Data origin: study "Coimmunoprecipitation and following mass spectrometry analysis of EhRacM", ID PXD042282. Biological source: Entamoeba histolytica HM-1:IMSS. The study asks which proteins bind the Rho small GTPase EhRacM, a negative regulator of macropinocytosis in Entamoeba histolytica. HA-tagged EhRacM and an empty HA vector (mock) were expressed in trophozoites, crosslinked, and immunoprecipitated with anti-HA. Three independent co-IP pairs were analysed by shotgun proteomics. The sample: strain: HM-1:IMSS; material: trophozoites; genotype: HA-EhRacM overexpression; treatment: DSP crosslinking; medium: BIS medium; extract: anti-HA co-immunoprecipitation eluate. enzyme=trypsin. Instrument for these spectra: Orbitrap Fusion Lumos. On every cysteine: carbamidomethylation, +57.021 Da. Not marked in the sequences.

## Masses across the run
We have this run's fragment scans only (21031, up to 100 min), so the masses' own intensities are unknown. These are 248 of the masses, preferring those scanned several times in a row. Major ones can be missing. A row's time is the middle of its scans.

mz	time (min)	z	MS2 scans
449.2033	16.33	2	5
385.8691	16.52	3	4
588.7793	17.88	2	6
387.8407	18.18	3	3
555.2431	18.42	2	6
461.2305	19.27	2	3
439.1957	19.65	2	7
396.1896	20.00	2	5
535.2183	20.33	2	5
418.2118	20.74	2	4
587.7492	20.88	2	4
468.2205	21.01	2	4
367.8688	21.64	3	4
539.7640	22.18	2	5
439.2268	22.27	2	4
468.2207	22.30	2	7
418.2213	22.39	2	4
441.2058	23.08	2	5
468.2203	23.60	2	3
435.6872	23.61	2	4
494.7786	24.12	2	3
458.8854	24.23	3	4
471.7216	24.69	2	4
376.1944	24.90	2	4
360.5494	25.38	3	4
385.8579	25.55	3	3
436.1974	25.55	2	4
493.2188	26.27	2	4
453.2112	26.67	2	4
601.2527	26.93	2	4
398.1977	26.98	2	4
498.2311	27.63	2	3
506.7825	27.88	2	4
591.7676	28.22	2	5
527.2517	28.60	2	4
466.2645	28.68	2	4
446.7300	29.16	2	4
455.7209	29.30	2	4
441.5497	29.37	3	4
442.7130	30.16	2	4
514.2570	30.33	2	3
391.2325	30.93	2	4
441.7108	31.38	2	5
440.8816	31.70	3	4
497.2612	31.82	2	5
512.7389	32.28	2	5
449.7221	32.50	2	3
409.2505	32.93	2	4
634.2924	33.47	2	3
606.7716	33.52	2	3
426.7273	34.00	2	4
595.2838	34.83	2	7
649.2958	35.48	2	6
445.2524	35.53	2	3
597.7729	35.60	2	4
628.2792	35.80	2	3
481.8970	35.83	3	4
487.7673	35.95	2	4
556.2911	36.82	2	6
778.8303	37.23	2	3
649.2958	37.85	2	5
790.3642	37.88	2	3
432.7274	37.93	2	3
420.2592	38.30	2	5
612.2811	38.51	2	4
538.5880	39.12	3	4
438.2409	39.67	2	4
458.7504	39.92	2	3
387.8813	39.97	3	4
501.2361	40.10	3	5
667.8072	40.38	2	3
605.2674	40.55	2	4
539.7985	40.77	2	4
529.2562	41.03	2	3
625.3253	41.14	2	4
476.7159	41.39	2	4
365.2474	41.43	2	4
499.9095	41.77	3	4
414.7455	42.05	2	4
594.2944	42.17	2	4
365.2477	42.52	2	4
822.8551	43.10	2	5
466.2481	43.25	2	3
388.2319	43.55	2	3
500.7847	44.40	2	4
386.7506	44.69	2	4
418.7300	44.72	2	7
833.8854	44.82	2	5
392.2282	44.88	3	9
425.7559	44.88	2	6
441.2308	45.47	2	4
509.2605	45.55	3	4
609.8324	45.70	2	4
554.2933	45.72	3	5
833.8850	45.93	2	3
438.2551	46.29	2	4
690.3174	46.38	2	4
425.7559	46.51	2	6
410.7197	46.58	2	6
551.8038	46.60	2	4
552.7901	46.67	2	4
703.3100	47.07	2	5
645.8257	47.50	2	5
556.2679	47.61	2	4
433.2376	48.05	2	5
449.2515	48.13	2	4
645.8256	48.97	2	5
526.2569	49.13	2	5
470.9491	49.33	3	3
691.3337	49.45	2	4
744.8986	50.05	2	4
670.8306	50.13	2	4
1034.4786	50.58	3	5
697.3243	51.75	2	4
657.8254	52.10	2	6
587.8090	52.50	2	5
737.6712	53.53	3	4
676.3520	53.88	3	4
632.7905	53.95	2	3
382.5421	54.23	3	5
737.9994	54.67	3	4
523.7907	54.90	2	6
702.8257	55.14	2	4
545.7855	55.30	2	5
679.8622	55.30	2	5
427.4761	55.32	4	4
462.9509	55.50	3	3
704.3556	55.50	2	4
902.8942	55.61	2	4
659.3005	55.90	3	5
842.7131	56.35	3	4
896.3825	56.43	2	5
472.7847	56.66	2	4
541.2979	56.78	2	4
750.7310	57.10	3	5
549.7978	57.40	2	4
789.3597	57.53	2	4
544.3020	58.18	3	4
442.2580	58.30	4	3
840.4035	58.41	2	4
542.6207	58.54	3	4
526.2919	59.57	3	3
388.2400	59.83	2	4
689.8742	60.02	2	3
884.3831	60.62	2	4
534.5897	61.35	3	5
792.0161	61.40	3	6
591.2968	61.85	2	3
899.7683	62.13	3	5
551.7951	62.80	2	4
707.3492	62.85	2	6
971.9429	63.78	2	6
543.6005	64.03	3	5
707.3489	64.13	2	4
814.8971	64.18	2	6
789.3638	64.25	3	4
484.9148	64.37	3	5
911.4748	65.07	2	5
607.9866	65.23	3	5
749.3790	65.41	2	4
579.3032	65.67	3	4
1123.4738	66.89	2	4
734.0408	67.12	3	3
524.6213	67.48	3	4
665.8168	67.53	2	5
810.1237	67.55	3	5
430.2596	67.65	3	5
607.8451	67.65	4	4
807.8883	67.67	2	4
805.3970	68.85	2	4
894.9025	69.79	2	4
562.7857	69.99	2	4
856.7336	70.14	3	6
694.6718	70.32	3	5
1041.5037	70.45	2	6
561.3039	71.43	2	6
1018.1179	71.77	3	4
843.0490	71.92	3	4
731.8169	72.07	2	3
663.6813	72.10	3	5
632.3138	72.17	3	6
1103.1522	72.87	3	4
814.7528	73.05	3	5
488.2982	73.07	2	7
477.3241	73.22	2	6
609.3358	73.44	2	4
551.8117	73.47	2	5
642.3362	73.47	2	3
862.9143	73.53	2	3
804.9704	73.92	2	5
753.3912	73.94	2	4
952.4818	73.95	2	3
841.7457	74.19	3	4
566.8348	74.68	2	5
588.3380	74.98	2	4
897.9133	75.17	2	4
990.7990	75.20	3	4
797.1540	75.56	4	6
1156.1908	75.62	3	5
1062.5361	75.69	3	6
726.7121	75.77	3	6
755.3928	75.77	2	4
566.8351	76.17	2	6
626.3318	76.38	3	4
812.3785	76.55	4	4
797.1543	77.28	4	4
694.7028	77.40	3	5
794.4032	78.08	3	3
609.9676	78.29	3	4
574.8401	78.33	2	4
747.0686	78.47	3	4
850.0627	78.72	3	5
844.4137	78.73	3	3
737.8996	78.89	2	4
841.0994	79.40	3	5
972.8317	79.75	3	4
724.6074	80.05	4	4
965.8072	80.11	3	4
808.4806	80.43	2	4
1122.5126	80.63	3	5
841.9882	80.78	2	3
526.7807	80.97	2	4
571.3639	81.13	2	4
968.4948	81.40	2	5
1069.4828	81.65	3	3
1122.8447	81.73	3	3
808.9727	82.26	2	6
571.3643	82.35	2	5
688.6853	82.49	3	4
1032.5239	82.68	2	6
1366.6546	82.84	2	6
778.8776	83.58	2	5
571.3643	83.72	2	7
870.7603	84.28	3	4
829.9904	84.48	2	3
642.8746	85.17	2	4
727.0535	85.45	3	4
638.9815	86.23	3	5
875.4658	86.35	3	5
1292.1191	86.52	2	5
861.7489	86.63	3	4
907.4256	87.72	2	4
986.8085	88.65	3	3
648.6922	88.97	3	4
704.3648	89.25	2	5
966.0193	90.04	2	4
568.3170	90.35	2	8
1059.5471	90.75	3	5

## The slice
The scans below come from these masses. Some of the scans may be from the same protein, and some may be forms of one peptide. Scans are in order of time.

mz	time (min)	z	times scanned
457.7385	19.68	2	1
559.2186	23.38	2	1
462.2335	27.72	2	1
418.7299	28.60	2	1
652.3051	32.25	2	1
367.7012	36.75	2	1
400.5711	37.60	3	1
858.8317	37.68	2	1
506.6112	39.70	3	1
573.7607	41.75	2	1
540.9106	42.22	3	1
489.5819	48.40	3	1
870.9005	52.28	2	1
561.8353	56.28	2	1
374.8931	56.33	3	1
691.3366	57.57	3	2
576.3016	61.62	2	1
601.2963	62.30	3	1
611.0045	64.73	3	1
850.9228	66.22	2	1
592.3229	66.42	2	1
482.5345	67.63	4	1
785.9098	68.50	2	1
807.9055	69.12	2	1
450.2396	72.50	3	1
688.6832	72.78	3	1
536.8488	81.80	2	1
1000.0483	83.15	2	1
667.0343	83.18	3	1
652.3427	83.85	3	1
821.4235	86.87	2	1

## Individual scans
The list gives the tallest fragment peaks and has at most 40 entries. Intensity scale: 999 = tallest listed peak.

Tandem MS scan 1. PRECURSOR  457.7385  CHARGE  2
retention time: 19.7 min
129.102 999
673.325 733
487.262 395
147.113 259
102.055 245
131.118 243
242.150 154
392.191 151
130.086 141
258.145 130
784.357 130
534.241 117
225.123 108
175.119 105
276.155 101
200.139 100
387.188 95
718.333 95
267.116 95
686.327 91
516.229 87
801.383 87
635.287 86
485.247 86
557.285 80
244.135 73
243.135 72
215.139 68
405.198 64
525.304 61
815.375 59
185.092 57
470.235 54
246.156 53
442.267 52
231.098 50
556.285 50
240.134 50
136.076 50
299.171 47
Fragment assignments:
ion	m/z
imm E	102.055
y1	175.119
b2-NH3	225.123
b2	242.150
y4(2+)	244.135
b3	299.171
y7-H2O(2+)	392.191
y4-NH3	470.235
y4	487.262
y6	673.325
y7-NH3	784.357
y7	801.383
Peptide call: LQGEPTNR
Reliability: almost certain, 99%
Protein: Papain family cysteine protease domain containing protein (EHI_050800, C4LTV0)

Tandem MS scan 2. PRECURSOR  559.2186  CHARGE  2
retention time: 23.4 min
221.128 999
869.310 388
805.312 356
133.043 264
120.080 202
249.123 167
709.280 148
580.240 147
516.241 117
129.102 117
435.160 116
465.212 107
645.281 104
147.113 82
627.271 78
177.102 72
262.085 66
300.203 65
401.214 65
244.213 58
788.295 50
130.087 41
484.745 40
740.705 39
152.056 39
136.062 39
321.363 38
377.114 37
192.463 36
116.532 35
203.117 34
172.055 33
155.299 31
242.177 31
Fragment assignments:
ion	m/z
imm F	120.080
y1-H2O	129.102
y1-NH3	130.087
imm C(cam)	133.043
y1	147.113
a2	221.128
b2	249.123
internal GGM[+15.9949]	262.085
internal DGGM[+15.9949]	377.114
y5-CH4SO	401.214
y8(2+)	435.160
y5	465.212
y6-CH4SO	516.241
y6	580.240
y7-CH4SO	645.281
y7	709.280
y8-CH4SO	805.312
y8	869.310
Peptide call: TFCEDGGM[+15.9949]GK
Reliability: almost certain, 99%
Protein: Papain family cysteine protease domain containing protein (EHI_050800, C4LTV0)

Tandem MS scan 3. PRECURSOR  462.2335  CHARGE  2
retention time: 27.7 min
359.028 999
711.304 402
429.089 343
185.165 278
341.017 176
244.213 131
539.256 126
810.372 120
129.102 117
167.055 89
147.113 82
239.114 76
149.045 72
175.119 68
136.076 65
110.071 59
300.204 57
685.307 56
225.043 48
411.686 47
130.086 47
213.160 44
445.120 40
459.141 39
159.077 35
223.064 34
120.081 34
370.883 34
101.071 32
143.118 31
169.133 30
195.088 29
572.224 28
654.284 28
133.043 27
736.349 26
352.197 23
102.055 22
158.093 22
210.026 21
Fragment assignments:
ion	m/z
imm Y	136.076
y1-NH3	158.093
y1	175.119
a2	185.165
b2	213.160
y4	539.256
y5	654.284
y6	711.304
y7	810.372
Peptide call: IVGDSYNR
Reliability: almost certain, 99%
Protein: Uncharacterized protein (EHI_173440, C4M6I1)

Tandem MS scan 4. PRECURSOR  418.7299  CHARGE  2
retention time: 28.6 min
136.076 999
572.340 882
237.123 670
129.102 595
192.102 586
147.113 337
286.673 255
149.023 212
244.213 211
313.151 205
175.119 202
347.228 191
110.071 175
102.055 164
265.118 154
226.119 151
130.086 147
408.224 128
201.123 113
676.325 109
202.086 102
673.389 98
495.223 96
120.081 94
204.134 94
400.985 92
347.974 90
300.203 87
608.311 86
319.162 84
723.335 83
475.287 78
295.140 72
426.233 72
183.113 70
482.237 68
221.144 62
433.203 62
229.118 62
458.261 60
Fragment assignments:
ion	m/z
y1-H2O	129.102
y1-NH3	130.086
imm Y	136.076
y1	147.113
internal SI-H2O	183.113
internal SI	201.123
internal PQ	226.119
a2	237.123
b2	265.118
y5(2+)	286.673
internal PQS-H2O	295.140
internal PQS	313.151
y3	347.228
internal PQSI	426.233
y4-NH3	458.261
y4	475.287
y5	572.340
y6	673.389
Peptide call: YTPQSIK
Reliability: almost certain, 99%
Protein: Papain family cysteine protease domain containing protein (EHI_050800, C4LTV0)

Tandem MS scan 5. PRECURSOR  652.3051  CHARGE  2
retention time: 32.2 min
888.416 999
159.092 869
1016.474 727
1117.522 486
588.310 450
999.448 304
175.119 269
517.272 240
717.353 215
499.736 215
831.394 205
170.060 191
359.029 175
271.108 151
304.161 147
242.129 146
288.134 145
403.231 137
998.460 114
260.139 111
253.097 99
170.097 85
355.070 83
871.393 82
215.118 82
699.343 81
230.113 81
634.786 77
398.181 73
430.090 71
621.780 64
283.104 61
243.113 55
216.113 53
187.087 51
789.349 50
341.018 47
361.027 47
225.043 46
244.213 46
Fragment assignments:
ion	m/z
imm W	159.092
y1	175.119
internal TQ	230.113
a2	260.139
b2	288.134
y2	304.161
b3-H2O	398.181
y3	403.231
y9-H2O(2+)	499.736
y4	517.272
y5	588.310
y6-H2O	699.343
y6	717.353
y7	831.394
y8-NH3	871.393
y8	888.416
y9-H2O	998.460
y9-NH3	999.448
y9	1016.474
y10	1117.522
Peptide call: WTQGNEANVER
Reliability: almost certain, 99%
Protein: Papain family cysteine protease domain containing protein (EHI_050800, C4LTV0)

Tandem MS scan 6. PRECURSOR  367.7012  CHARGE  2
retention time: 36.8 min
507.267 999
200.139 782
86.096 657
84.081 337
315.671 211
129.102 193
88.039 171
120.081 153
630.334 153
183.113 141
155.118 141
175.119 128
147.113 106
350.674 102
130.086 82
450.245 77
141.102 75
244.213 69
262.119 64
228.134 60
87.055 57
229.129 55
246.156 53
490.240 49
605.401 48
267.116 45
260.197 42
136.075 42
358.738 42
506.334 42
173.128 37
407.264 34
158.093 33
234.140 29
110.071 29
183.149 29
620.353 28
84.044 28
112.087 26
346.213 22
Fragment assignments:
ion	m/z
imm L/I	86.096
a1	87.055
imm R-NH3	112.087
imm F	120.081
y1-NH3	158.093
y1	175.119
a2	200.139
b2	228.134
y2-NH3	229.129
y2	246.156
internal GGF	262.119
y4	450.245
y5-NH3	490.240
y5	507.267
y6	620.353
Peptide call: NIGGFAR
Reliability: almost certain, 99%
Protein: COP9 signalosome complex subunit 1, putative (EHI_182890, A0A8U0WPD1)

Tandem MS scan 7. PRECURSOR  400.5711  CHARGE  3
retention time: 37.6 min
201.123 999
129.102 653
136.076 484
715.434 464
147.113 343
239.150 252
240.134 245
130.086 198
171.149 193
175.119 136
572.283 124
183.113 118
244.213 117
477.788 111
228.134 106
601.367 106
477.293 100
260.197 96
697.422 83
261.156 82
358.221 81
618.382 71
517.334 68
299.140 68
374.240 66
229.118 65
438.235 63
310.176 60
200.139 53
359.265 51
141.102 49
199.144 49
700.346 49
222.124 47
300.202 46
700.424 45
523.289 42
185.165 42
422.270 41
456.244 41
Fragment assignments:
ion	m/z
y1-H2O	129.102
y1-NH3	130.086
y1	147.113
a2	201.123
b2	229.118
y2	260.197
y7(2+)	358.221
y3	359.265
y8(2+)	422.270
internal PTGTV	456.244
y9-H2O(2+)	477.293
y9-NH3(2+)	477.788
y5	517.334
y6	618.382
y7-H2O	697.422
y7	715.434
Peptide call: DLQKPTGTVLK
Reliability: almost certain, 99%
Protein: Proteasome regulatory subunit, putative (EHI_030170, C4M451)

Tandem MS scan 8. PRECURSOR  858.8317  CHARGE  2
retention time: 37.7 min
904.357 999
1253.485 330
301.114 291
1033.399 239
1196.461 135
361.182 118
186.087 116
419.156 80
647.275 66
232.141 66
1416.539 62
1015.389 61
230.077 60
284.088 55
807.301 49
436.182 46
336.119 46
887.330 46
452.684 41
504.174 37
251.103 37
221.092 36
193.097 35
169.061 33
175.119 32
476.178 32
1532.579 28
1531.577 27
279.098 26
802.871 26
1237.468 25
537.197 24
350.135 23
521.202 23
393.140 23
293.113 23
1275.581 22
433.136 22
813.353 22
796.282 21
Fragment assignments:
ion	m/z
b2-NH3	169.061
y1	175.119
b2	186.087
internal YG-CO	193.097
internal YG	221.092
internal ND	230.077
y2	232.141
internal DY-CO	251.103
internal DY	279.098
b3-NH3	284.088
internal YE	293.113
b3	301.114
internal DYG	336.119
internal GYE	350.135
y3	361.182
internal NDY	393.140
y8(2+)	452.684
b5-NH3	504.174
b5	521.202
y6	647.275
b7-NH3	796.282
y7	807.301
y8-NH3	887.330
y8	904.357
y9-H2O	1015.389
y9	1033.399
y10	1196.461
y11	1253.485
y12	1416.539
y13	1531.577
y13 iso1	1532.579
Peptide call: ANDYGYEPCGNDEGR
Reliability: almost certain, 99%
Protein: Papain family cysteine protease domain containing protein (EHI_050800, C4LTV0)

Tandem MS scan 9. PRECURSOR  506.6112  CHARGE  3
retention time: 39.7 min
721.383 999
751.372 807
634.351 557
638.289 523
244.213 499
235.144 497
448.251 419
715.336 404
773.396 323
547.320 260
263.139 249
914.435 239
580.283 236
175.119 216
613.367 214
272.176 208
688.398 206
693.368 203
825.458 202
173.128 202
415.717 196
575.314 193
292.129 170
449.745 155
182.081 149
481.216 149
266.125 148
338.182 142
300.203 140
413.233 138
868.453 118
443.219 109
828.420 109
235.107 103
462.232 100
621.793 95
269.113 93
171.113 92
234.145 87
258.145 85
Fragment assignments:
ion	m/z
y2	234.145
b2	266.125
b6-H2O(2+)	338.182
y7(2+)	413.233
b7(2+)	415.717
y4	462.232
b4	481.216
y5	575.314
b5	580.283
y6	688.398
b6	693.368
y7	825.458
Peptide call: HQTNVIHLINNSK
Reliability: almost certain, 99%
Protein: COP9 signalosome complex subunit 1, putative (EHI_182890, A0A8U0WPD1)

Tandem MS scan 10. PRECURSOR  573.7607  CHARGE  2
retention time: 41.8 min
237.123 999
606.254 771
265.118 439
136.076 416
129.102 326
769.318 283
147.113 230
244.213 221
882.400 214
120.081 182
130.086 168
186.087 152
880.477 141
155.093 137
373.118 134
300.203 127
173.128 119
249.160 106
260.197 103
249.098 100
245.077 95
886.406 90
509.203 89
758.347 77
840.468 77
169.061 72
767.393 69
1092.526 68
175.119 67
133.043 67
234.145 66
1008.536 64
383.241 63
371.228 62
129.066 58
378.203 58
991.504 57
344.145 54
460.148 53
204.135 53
Fragment assignments:
ion	m/z
y1-H2O	129.102
y1-NH3	130.086
imm C(cam)	133.043
imm Y	136.076
y1	147.113
y2	234.145
a2	237.123
b2	265.118
internal PCD	373.118
b3	378.203
internal PCDS	460.148
y4	509.203
y5	606.254
y6	769.318
y7	882.400
Peptide call: TYLYPCDSK
Reliability: almost certain, 99%
Protein: Papain family cysteine protease domain containing protein (EHI_050800, C4LTV0)

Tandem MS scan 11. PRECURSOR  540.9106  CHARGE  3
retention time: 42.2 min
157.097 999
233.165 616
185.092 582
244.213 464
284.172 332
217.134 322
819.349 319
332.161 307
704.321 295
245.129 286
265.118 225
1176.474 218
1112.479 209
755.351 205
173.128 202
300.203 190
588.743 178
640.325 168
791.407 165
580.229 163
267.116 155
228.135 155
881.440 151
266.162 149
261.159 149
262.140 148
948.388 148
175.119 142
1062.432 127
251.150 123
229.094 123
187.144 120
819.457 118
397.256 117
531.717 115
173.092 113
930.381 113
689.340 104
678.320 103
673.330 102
Fragment assignments:
ion	m/z
a2	157.097
b2	185.092
internal PF-CO	217.134
internal IN	228.135
internal NN	229.094
internal FI-CO	233.165
internal PF	245.129
internal LH	251.150
internal FI	261.159
y2-H2O	266.162
y2	284.172
b3	332.161
y3	397.256
y8(2+)	531.717
y9-NH3(2+)	580.229
y9(2+)	588.743
y5-CH4SO	640.325
b6	673.330
y5	704.321
y6-CH4SO	755.351
y6	819.349
y7-H2O	930.381
y7	948.388
y8	1062.432
y9-CH4SO	1112.479
y9	1176.474
Peptide call: SPFINNEDCM[+15.9949]LHK
Reliability: almost certain, 99%
Protein: Papain family cysteine protease domain containing protein (EHI_050800, C4LTV0)

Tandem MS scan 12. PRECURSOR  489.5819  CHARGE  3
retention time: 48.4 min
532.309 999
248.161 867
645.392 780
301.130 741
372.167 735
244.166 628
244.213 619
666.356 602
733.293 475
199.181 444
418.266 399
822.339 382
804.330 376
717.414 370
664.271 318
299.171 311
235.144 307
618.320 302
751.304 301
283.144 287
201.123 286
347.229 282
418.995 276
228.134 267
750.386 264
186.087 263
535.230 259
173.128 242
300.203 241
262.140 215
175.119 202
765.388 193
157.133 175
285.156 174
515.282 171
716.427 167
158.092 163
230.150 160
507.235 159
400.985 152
Fragment assignments:
ion	m/z
internal NA-CO	158.092
internal NA	186.087
y4-NH3(2+)	201.123
internal LN	228.134
y2-H2O	230.150
y2	248.161
internal NAV	285.156
internal ALN	299.171
b2	301.130
y3	347.229
b3	372.167
y4	418.266
a4	507.235
y5-NH3	515.282
y5	532.309
b4	535.230
y6	645.392
b5	664.271
y7	716.427
b6-H2O	733.293
b6	751.304
b7-H2O	804.330
b7	822.339
Peptide call: YHAYESALNAVTK
Reliability: almost certain, 99%
Protein: COP9 signalosome complex subunit 1, putative (EHI_182890, A0A8U0WPD1)

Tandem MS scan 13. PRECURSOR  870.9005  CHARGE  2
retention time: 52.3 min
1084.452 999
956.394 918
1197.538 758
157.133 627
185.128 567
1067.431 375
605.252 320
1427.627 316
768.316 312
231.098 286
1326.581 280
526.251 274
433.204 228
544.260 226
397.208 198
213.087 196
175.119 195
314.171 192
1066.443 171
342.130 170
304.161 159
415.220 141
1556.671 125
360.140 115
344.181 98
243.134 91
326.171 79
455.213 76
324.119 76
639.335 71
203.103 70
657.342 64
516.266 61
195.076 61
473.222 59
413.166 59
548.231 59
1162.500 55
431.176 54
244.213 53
Fragment assignments:
ion	m/z
a2	157.133
y1	175.119
b2	185.128
internal ET-CO	203.103
internal ET-H2O	213.087
internal ET	231.098
internal LE	243.134
y2	304.161
b3	314.171
internal LET-H2O	326.171
internal ETE-H2O	342.130
internal LET	344.181
internal ETE	360.140
b4-H2O	397.208
b4	415.220
y3	433.204
internal LETE	473.222
a5	516.266
b5-H2O	526.251
b5	544.260
y4	548.231
y5	605.252
b6-H2O	639.335
b6	657.342
y6	768.316
y8	956.394
y9-H2O	1066.443
y9-NH3	1067.431
y9	1084.452
y10	1197.538
y11	1326.581
y12	1427.627
y13	1556.671
Peptide call: ALETEIQSTYGDEER
Reliability: almost certain, 99%
Protein: COP9 signalosome complex subunit 1, putative (EHI_182890, A0A8U0WPD1)

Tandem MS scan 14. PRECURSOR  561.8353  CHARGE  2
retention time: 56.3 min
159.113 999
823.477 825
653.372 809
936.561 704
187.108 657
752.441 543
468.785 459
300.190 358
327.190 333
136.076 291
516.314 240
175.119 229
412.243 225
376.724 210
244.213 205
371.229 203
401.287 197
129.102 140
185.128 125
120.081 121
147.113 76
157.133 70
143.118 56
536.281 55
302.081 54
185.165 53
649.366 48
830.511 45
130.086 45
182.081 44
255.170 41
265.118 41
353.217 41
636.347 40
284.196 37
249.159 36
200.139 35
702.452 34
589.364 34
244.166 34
Fragment assignments:
ion	m/z
internal LA-CO	157.133
a2	159.113
y1	175.119
internal LA	185.128
b2	187.108
internal VLA	284.196
b3	300.190
y5(2+)	327.190
b4-H2O	353.217
b4	371.229
y6(2+)	376.724
y3	401.287
y7(2+)	412.243
y8(2+)	468.785
y4	516.314
y5-NH3	636.347
y5	653.372
y6	752.441
y7	823.477
y8	936.561
Peptide call: SVLAVHDLIR
Reliability: almost certain, 99%
Protein: Proteasome regulatory subunit, putative (EHI_030170, C4M451)

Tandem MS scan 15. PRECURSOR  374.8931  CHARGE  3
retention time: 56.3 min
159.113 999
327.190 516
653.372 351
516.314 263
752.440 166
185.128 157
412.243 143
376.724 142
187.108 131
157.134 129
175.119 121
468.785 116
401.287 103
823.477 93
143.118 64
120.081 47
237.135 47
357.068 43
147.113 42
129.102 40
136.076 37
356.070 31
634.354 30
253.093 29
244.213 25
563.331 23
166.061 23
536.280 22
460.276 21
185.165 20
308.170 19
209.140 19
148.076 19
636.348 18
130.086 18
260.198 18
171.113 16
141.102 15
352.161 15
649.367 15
Same neutral mass as scan 14, in a different charge state and at about the same time. Recurring here: scan 14's y4, y5, y5(2+), y6, y6(2+), y7, y7(2+) and y8(2+).
Fragment assignments:
ion	m/z
internal AV-CO	143.118
internal LA-CO	157.134
a2	159.113
internal AV	171.113
y1	175.119
internal LA	185.128
b2	187.108
internal VH-CO	209.140
internal VH	237.135
internal HD	253.093
internal AVH	308.170
y5(2+)	327.190
internal VHD	352.161
y6(2+)	376.724
y3	401.287
y7(2+)	412.243
y8-NH3(2+)	460.276
y8(2+)	468.785
y4	516.314
y5-NH3	636.348
y5	653.372
y6	752.440
y7	823.477
Peptide call: SVLAVHDLIR
Reliability: almost certain, 99%
Protein: Proteasome regulatory subunit, putative (EHI_030170, C4M451)

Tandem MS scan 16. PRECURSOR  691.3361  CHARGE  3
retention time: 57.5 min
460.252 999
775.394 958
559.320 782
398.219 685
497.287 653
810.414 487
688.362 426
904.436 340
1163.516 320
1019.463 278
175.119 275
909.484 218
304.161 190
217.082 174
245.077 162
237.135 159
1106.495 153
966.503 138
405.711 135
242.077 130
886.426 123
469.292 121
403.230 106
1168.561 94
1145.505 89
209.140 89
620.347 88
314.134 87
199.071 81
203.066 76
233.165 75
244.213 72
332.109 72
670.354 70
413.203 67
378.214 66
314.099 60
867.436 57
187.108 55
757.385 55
Fragment assignments:
ion	m/z
y1	175.119
internal TD-H2O	199.071
internal SD	203.066
internal HV-CO	209.140
internal TD	217.082
a2	233.165
internal HV	237.135
internal DE	245.077
y2	304.161
internal SDE-H2O	314.099
internal PTD	314.134
internal SDE	332.109
b3	398.219
y3	403.230
b7(2+)	405.711
internal VPTD	413.203
y4	460.252
a4	469.292
b4	497.287
y5	559.320
y6-H2O	670.354
y6	688.362
y7-H2O	757.385
y7	775.394
b7	810.414
y8-H2O	886.426
y8	904.436
b8	909.484
b9	966.503
y9	1019.463
y10	1106.495
y11-H2O	1145.505
y11	1163.516
b11	1168.561
Peptide call: FIHVPTDVGSDESEVGVER
Reliability: almost certain, 99%
Protein: Proteasome regulatory subunit, putative (EHI_030170, C4M451)

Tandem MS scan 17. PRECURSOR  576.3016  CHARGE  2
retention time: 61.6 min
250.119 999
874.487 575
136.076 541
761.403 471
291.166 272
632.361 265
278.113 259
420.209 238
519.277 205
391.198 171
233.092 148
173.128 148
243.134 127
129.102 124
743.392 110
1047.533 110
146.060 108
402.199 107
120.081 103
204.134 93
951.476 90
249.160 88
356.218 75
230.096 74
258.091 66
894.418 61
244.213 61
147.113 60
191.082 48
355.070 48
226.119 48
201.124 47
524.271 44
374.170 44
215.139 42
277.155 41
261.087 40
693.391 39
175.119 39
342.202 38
Fragment assignments:
ion	m/z
y1-H2O	129.102
imm Y	136.076
y1	147.113
y2	204.134
internal LE-CO	215.139
internal LE	243.134
internal YL-CO	249.160
a2	250.119
b2-NH3	261.087
internal YL	277.155
b2	278.113
y3	291.166
internal ELV	342.202
internal LEL	356.218
b3-NH3	374.170
b3	391.198
y4-H2O	402.199
y4	420.209
y5	519.277
y6	632.361
y7-H2O	743.392
y7	761.403
y8	874.487
Peptide call: NYLELVESGK
Reliability: almost certain, 99%
Protein: Proteasome regulatory subunit, putative (EHI_030170, C4M451)

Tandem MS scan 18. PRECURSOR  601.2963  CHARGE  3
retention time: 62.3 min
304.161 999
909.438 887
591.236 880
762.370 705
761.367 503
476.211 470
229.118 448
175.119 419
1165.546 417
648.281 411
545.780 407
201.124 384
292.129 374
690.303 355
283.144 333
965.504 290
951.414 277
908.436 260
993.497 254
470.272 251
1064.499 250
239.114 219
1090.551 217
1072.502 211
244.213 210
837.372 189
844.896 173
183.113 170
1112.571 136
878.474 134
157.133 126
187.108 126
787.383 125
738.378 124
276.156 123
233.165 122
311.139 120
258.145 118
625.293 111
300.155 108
Fragment assignments:
ion	m/z
y1	175.119
a2	201.124
b2	229.118
internal TH	239.114
b3	300.155
y2	304.161
y4	476.211
y5	591.236
y6	690.303
b7	738.378
y14(2+)	787.383
y7	837.372
y15(2+)	844.896
y8	951.414
b9	965.504
y9	1064.499
b10	1112.571
y10	1165.546
Peptide call: IDAVTHTLNFVDGDER
Reliability: almost certain, 99%
Protein: COP9 signalosome complex subunit 1, putative (EHI_182890, A0A8U0WPD1)

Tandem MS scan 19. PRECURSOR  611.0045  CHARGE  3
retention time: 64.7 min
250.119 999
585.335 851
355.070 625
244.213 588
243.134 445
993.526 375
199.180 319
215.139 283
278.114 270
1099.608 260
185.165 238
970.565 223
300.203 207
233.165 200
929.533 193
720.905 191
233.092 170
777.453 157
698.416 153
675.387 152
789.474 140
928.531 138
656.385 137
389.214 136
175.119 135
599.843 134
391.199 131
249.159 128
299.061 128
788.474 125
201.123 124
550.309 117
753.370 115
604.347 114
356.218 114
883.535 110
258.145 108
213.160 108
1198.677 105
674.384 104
Compared with scan 17, this peptide measures about 679.40 Da heavier. Recurring here: scan 17's b2 and b3. Shifted by that mass: that scan's y2 to 883.535 (y8 here), y3 to 970.565 (y9 here), y4 to 1099.608 (y10 here), y5 to 1198.677 (y11 here).
Fragment assignments:
ion	m/z
internal LV-CO	185.165
internal LV	213.160
internal LE-CO	215.139
internal LE	243.134
a2	250.119
y2-NH3	258.145
b2	278.114
internal LEL	356.218
y3	389.214
b3	391.199
y10(2+)	550.309
y5	585.335
y11(2+)	599.843
y12(2+)	656.385
y6	698.416
y13(2+)	720.905
y14(2+)	777.453
y8	883.535
y9	970.565
y10	1099.608
y11	1198.677
Peptide call: NYLELVESGKIPVNQK
Reliability: almost certain, 99%
Protein: Proteasome regulatory subunit, putative (EHI_030170, C4M451)

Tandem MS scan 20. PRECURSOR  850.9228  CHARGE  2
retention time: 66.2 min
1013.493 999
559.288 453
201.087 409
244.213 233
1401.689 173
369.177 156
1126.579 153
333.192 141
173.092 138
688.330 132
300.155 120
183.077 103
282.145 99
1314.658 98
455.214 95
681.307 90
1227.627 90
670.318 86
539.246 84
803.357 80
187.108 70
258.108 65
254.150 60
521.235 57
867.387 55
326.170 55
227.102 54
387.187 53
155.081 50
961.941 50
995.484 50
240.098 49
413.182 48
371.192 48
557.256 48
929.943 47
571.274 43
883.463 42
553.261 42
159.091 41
Fragment assignments:
ion	m/z
imm W	159.091
a2	173.092
b2-H2O	183.077
internal VS	187.108
b2	201.087
internal EP	227.102
b3-H2O	282.145
b3	300.155
internal PLD	326.170
y2	333.192
b4-H2O	369.177
b4	387.187
internal PEW	413.182
internal PLDE	455.214
b6-H2O	557.256
y4	559.288
y5-H2O	670.318
internal PLDEPE	681.307
y5	688.330
y6	803.357
y8-H2O	995.484
y8	1013.493
y9	1126.579
y10	1227.627
y11	1314.658
y12	1401.689
Peptide call: EAVSSTLPLDEPEWK
Reliability: almost certain, 99%
Protein: COP9 signalosome complex subunit 1, putative (EHI_182890, A0A8U0WPD1)

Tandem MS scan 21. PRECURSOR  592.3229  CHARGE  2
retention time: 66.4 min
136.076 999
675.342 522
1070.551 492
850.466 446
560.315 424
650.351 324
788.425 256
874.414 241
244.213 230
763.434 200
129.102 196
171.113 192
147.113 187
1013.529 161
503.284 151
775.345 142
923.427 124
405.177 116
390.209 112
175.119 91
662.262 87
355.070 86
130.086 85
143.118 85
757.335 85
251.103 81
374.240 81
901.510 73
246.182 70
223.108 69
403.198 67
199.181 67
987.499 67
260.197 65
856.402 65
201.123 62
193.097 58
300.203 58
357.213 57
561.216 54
Fragment assignments:
ion	m/z
y1-H2O	129.102
y1-NH3	130.086
imm Y	136.076
a2	143.118
y1	147.113
b2	171.113
internal SL	201.123
internal YS-CO	223.108
y2	246.182
internal YS	251.103
y3-NH3	357.213
y3	374.240
b4-H2O	403.198
internal FEQ	405.177
y4	503.284
y5	650.351
y6	763.434
y7	850.466
y8	1013.529
y9	1070.551
Peptide call: IGYSLFEQVK
Reliability: almost certain, 99%
Protein: COP9 signalosome complex subunit 1, putative (EHI_182890, A0A8U0WPD1)
Looks chimeric with: SDDDKTIVIIDGLTNR/3 at m/z 592.31, with y1 175.119, y3 390.209, y5 560.315, b5 561.216, b6 662.262, y6 675.342, b7 775.345, y7 788.425, b8 874.414, y8 901.510, b9 987.499

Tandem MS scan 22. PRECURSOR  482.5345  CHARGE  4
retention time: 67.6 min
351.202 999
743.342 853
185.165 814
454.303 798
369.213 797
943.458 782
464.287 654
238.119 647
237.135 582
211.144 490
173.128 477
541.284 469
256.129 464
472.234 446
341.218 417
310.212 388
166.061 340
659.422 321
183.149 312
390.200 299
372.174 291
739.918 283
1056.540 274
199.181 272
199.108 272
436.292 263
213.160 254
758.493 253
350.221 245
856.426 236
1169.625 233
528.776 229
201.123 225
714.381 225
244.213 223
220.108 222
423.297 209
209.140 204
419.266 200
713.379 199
Fragment assignments:
ion	m/z
a2	185.165
b2	213.160
internal PLV	310.212
internal IVH	350.221
y6(2+)	372.174
internal PLVL	423.297
b8(2+)	436.292
y8(2+)	472.234
y9(2+)	528.776
y4	541.284
b6	659.422
y13(2+)	739.918
y6	743.342
b7	758.493
y7	856.426
y8	943.458
y9	1056.540
y10	1169.625
Peptide call: VIVHPLVLLSISDHQTR
Reliability: almost certain, 99%
Protein: Proteasome regulatory subunit, putative (EHI_030170, C4M451)

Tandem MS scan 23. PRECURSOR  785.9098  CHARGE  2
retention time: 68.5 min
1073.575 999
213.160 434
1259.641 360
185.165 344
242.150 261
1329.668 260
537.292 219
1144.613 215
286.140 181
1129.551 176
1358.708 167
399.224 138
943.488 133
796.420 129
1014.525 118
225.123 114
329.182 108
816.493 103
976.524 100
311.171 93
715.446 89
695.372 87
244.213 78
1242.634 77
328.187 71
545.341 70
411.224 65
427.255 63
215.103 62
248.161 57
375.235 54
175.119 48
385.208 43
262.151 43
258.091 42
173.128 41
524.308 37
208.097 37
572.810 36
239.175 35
Fragment assignments:
ion	m/z
b2-NH3	225.123
b2	242.150
y2	248.161
b3-H2O	311.171
b3	329.182
y3	411.224
y4	524.308
y6	695.372
y7	796.420
y8	943.488
y9	1014.525
y10	1129.551
y11	1242.634
y12	1329.668
Peptide call: LQSLDAFTGNLYTK
Reliability: almost certain, 99%
Protein: COP9 signalosome complex subunit 1, putative (EHI_182890, A0A8U0WPD1)
Looks chimeric with: VLVDAPCTGLGIISR/2 at m/z 785.94, with y1 175.119, b2 213.160, y2 262.151, y3 375.235, b4 427.255, y5 545.341, y7 715.446, y8 816.493, y9 976.524, y10 1073.575, y11 1144.613, y12 1259.641, y13 1358.708

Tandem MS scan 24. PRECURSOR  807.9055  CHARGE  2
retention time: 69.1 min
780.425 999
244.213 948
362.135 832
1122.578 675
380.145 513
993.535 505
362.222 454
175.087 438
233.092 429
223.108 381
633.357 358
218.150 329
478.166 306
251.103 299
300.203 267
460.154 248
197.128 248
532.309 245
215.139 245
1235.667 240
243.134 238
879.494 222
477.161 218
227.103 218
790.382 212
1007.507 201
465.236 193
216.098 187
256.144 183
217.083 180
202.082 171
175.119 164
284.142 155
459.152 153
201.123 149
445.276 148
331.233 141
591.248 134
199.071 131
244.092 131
Fragment assignments:
ion	m/z
internal SE-H2O	199.071
y2-NH3	201.123
internal SN	202.082
internal EI-CO	215.139
internal EN-CO	216.098
internal SE	217.083
y2	218.150
a2	223.108
b2-H2O	233.092
internal EI	243.134
internal EN	244.092
b2	251.103
y3	331.233
b3-H2O	362.135
b3	380.145
y4	445.276
y5	532.309
y6	633.357
y7	780.425
y8	879.494
y9	993.535
y10	1122.578
y11	1235.667
Peptide call: YSEIENVFTSNIAK
Reliability: almost certain, 99%
Protein: VHS domain-containing protein (EHI_188100, C4M184)

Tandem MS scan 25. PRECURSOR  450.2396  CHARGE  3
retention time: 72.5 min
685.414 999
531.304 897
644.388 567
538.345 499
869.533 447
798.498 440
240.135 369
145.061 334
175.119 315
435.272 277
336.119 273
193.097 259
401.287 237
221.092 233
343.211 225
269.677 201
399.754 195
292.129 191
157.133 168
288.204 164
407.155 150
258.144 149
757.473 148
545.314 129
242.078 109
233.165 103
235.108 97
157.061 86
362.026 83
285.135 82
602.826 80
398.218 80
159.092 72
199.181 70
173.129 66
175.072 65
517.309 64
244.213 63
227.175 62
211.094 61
Fragment assignments:
ion	m/z
b2	145.061
y1	175.119
internal GY-CO	193.097
internal LL-CO	199.181
internal GY	221.092
internal LL	227.175
internal YA	235.108
b3-H2O	242.078
y4(2+)	269.677
internal FH	285.135
y2	288.204
internal GYA	292.129
internal DGY	336.119
y5(2+)	343.211
internal IFH	398.218
y6(2+)	399.754
y3	401.287
internal DGYA	407.155
y7(2+)	435.272
y4	538.345
y9(2+)	545.314
y10(2+)	602.826
y5	685.414
y6	798.498
y7	869.533
Peptide call: GSDGYAIFHLLR
Reliability: almost certain, 99%
Protein: Papain family cysteine protease domain containing protein (EHI_050800, C4LTV0)

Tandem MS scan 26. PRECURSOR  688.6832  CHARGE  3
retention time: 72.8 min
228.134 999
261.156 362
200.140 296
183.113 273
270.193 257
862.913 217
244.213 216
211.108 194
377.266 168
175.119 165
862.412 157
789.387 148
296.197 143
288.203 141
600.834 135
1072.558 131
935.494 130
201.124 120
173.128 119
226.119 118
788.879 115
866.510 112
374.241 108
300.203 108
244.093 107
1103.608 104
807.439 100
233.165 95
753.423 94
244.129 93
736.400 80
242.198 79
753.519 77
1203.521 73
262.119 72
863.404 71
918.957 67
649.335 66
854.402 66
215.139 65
Fragment assignments:
ion	m/z
a2	200.140
b2-NH3	211.108
b2	228.134
internal NE	244.093
y2-NH3	244.129
y2	261.156
internal FN	262.119
y3	374.241
y6	736.400
y13(2+)	788.879
y13(2+) iso1	789.387
y7	807.439
y14(2+)	862.412
y14(2+) iso1	862.913
y15(2+)	918.957
y8	935.494
y9	1072.558
Peptide call: LNIFNENFHQATNFLNK
Reliability: almost certain, 99%
Protein: COP9 signalosome complex subunit 1, putative (EHI_182890, A0A8U0WPD1)

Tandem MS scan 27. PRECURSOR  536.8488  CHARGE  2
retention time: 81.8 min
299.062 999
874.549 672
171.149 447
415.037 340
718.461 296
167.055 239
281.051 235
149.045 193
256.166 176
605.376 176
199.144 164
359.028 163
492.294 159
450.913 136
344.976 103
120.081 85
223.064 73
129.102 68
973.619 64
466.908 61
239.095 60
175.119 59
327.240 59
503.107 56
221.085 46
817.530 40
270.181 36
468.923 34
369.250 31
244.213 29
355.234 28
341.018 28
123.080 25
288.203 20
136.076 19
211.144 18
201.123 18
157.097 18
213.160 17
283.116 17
Fragment assignments:
ion	m/z
imm F	120.081
internal VG-CO	129.102
internal VG	157.097
a2	171.149
y1	175.119
b2	199.144
internal VL	213.160
b3	256.166
internal GVL	270.181
y2	288.203
a4	327.240
b4	355.234
internal VGVL	369.250
y4	492.294
y5	605.376
y6	718.461
y7	817.530
y8	874.549
y9	973.619
Peptide call: VVGVLLGFIR
Reliability: almost certain, 99%
Protein: Proteasome regulatory subunit, putative (EHI_030170, C4M451)

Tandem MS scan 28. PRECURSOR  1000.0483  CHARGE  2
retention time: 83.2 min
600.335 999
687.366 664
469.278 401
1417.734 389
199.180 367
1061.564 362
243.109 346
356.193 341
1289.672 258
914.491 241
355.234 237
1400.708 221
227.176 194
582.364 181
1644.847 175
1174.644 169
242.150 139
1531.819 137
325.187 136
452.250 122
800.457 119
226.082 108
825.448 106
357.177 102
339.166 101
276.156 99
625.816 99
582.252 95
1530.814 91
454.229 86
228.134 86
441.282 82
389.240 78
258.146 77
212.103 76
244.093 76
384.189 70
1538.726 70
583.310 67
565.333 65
Fragment assignments:
ion	m/z
a2	199.180
internal PN	212.103
b2	227.176
internal NI	228.134
internal IQ	242.150
internal QN	243.109
internal QD	244.093
y2-H2O	258.146
y2	276.156
internal PNI	325.187
b3	355.234
internal IQN	356.193
internal IQD	357.177
y3	389.240
a4	441.282
b4-NH3	452.250
internal PNIE	454.229
b4	469.278
b5-NH3	565.333
b5	582.364
y5-NH3	583.310
y5	600.335
y6	687.366
y7	800.457
b7	825.448
y8	914.491
y9	1061.564
y10	1174.644
y11	1289.672
y12-NH3	1400.708
y12	1417.734
y13	1530.814
y13 iso1	1531.819
y14	1644.847
Peptide call: IIQNIQDIFNLSPNIEK
Reliability: almost certain, 99%
Protein: Proteasome regulatory subunit, putative (EHI_030170, C4M451)

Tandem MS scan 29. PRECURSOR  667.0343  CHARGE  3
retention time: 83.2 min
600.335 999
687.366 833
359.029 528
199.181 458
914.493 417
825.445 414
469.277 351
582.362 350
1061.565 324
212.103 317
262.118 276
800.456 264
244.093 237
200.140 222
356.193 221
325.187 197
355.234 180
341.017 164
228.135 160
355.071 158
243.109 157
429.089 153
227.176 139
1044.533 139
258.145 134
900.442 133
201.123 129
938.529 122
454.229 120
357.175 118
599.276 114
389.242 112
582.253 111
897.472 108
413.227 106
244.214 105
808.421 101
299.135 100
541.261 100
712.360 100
The same neutral mass as scan 28, at another charge and at about the same time. Recurring here: that scan's b5, b7, y3, y5, y6, y7, y8 and y9.
Fragment assignments:
ion	m/z
a2	199.181
internal NI-CO	200.140
internal LS	201.123
internal PN	212.103
b2	227.176
internal NI	228.135
internal QN	243.109
internal QD	244.093
y2-H2O	258.145
internal FN	262.118
internal SPN	299.135
internal PNI	325.187
b3	355.234
internal IQN	356.193
internal IQD	357.175
y3	389.242
internal PNIE	454.229
b4	469.277
b5	582.362
y5	600.335
y6	687.366
y7	800.456
b7-NH3	808.421
b7	825.445
y8-NH3	897.472
y8	914.493
b8	938.529
y9-NH3	1044.533
y9	1061.565
Peptide call: IIQNIQDIFNLSPNIEK
Reliability: almost certain, 99%
Protein: Proteasome regulatory subunit, putative (EHI_030170, C4M451)

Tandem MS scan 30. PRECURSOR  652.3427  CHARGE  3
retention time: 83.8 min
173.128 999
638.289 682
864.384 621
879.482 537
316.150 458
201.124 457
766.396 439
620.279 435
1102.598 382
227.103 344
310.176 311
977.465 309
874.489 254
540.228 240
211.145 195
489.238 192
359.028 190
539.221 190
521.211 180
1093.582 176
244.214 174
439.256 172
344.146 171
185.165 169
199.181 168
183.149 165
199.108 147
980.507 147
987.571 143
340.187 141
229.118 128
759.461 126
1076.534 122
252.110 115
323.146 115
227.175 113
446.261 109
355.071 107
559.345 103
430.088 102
Fragment assignments:
ion	m/z
internal TV-CO	173.128
internal PE-CO	199.108
internal IL-CO	199.181
internal TV	201.124
internal PE	227.103
internal IL	227.175
internal LD	229.118
b2	252.110
y2	310.176
internal DTV	316.150
b3	323.146
internal PEL	340.187
internal LDD	344.146
internal VPEL	439.256
b9(2+)	489.238
b5-H2O	521.211
b5	539.221
y4	540.228
b6-H2O	620.279
b6	638.289
y6	766.396
b8	864.384
y7	879.482
b9	977.465
b10	1076.534
Peptide call: NHADTVPELVILLDDYK
Reliability: almost certain, 99%
Protein: COP9 signalosome complex subunit 1, putative (EHI_182890, A0A8U0WPD1)

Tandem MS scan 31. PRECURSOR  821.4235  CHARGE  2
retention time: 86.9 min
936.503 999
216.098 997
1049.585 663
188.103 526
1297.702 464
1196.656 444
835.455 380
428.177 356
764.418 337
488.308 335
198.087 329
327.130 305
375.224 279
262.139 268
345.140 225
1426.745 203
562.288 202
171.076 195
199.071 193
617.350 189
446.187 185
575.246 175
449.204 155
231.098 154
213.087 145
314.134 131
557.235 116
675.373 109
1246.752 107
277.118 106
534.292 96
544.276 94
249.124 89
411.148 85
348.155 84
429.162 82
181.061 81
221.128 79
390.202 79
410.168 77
Fragment assignments:
ion	m/z
a2	188.103
b2-H2O	198.087
b2-NH3	199.071
internal TE-H2O	213.087
b2	216.098
internal TF-CO	221.128
internal TE	231.098
internal TF	249.124
y2	262.139
internal FE	277.118
b3-H2O	327.130
b3	345.140
internal AFE	348.155
y3	375.224
internal FEL	390.202
b4-H2O	428.177
b4-NH3	429.162
b4	446.187
internal TAFE	449.204
y4	488.308
b5-H2O	575.246
y5	617.350
y6	764.418
y7	835.455
y8	936.503
y9	1049.585
y10	1196.656
y11	1297.702
y12	1426.745
Peptide call: NTETFITAFELLDK
Reliability: almost certain, 99%
Protein: COP9 signalosome complex subunit 1, putative (EHI_182890, A0A8U0WPD1)

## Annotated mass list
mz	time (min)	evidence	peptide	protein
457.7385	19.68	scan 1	LQGEPTNR	Papain family cysteine protease domain containing protein (C4LTV0)
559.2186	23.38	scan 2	TFCEDGGM[+15.9949]GK	Papain family cysteine protease domain containing protein (C4LTV0)
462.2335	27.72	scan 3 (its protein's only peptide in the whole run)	IVGDSYNR	Uncharacterized protein (C4M6I1) (rests on one peptide)
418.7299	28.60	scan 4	YTPQSIK	Papain family cysteine protease domain containing protein (C4LTV0)
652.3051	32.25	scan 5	WTQGNEANVER	Papain family cysteine protease domain containing protein (C4LTV0)
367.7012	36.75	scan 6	NIGGFAR	COP9 signalosome complex subunit 1, putative (A0A8U0WPD1)
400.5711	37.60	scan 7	DLQKPTGTVLK	Proteasome regulatory subunit, putative (C4M451)
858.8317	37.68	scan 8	ANDYGYEPCGNDEGR	Papain family cysteine protease domain containing protein (C4LTV0)
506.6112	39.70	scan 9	HQTNVIHLINNSK	COP9 signalosome complex subunit 1, putative (A0A8U0WPD1)
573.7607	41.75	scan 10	TYLYPCDSK	Papain family cysteine protease domain containing protein (C4LTV0)
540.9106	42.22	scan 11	SPFINNEDCM[+15.9949]LHK	Papain family cysteine protease domain containing protein (C4LTV0)
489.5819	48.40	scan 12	YHAYESALNAVTK	COP9 signalosome complex subunit 1, putative (A0A8U0WPD1)
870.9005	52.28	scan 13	ALETEIQSTYGDEER	COP9 signalosome complex subunit 1, putative (A0A8U0WPD1)
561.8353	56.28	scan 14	SVLAVHDLIR	Proteasome regulatory subunit, putative (C4M451)
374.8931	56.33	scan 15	SVLAVHDLIR	Proteasome regulatory subunit, putative (C4M451)
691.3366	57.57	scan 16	FIHVPTDVGSDESEVGVER	Proteasome regulatory subunit, putative (C4M451)
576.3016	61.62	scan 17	NYLELVESGK	Proteasome regulatory subunit, putative (C4M451)
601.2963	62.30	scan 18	IDAVTHTLNFVDGDER	COP9 signalosome complex subunit 1, putative (A0A8U0WPD1)
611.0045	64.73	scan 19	NYLELVESGKIPVNQK	Proteasome regulatory subunit, putative (C4M451)
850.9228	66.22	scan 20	EAVSSTLPLDEPEWK	COP9 signalosome complex subunit 1, putative (A0A8U0WPD1)
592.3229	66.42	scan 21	IGYSLFEQVK	COP9 signalosome complex subunit 1, putative (A0A8U0WPD1)
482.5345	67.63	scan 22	VIVHPLVLLSISDHQTR	Proteasome regulatory subunit, putative (C4M451)
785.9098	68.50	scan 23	LQSLDAFTGNLYTK	COP9 signalosome complex subunit 1, putative (A0A8U0WPD1)
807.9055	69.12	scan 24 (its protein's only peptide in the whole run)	YSEIENVFTSNIAK	VHS domain-containing protein (C4M184) (rests on one peptide)
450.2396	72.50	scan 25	GSDGYAIFHLLR	Papain family cysteine protease domain containing protein (C4LTV0)
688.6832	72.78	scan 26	LNIFNENFHQATNFLNK	COP9 signalosome complex subunit 1, putative (A0A8U0WPD1)
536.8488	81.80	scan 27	VVGVLLGFIR	Proteasome regulatory subunit, putative (C4M451)
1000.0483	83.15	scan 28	IIQNIQDIFNLSPNIEK	Proteasome regulatory subunit, putative (C4M451)
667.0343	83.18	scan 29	IIQNIQDIFNLSPNIEK	Proteasome regulatory subunit, putative (C4M451)
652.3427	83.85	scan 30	NHADTVPELVILLDDYK	COP9 signalosome complex subunit 1, putative (A0A8U0WPD1)
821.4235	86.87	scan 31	NTETFITAFELLDK	COP9 signalosome complex subunit 1, putative (A0A8U0WPD1)

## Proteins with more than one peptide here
- Scans 1, 2, 4, 5, 8, 10, 11 and 25: 8 peptides of Papain family cysteine protease domain containing protein (EHI_050800, C4LTV0). These scans cover residues 150-159, 225-231, 251-272, 296-303, 412-426 and 452-474 of its 567 residues.
- Scans 6, 9, 12, 13, 18, 20, 21, 23, 26, 30 and 31: 11 peptides of COP9 signalosome complex subunit 1, putative (EHI_182890, A0A8U0WPD1). These scans cover residues 44-50, 53-67, 70-94, 141-171, 184-197, 232-244, 247-263 and 346-374 of its 392 residues.
- Scans 7, 14, 15, 16, 17, 19, 22, 27, 28 and 29: 8 peptides of Proteasome regulatory subunit, putative (EHI_030170, C4M451). These scans cover residues 13-29, 37-46, 162-180, 184-194, 216-248 and 272-281 of its 314 residues.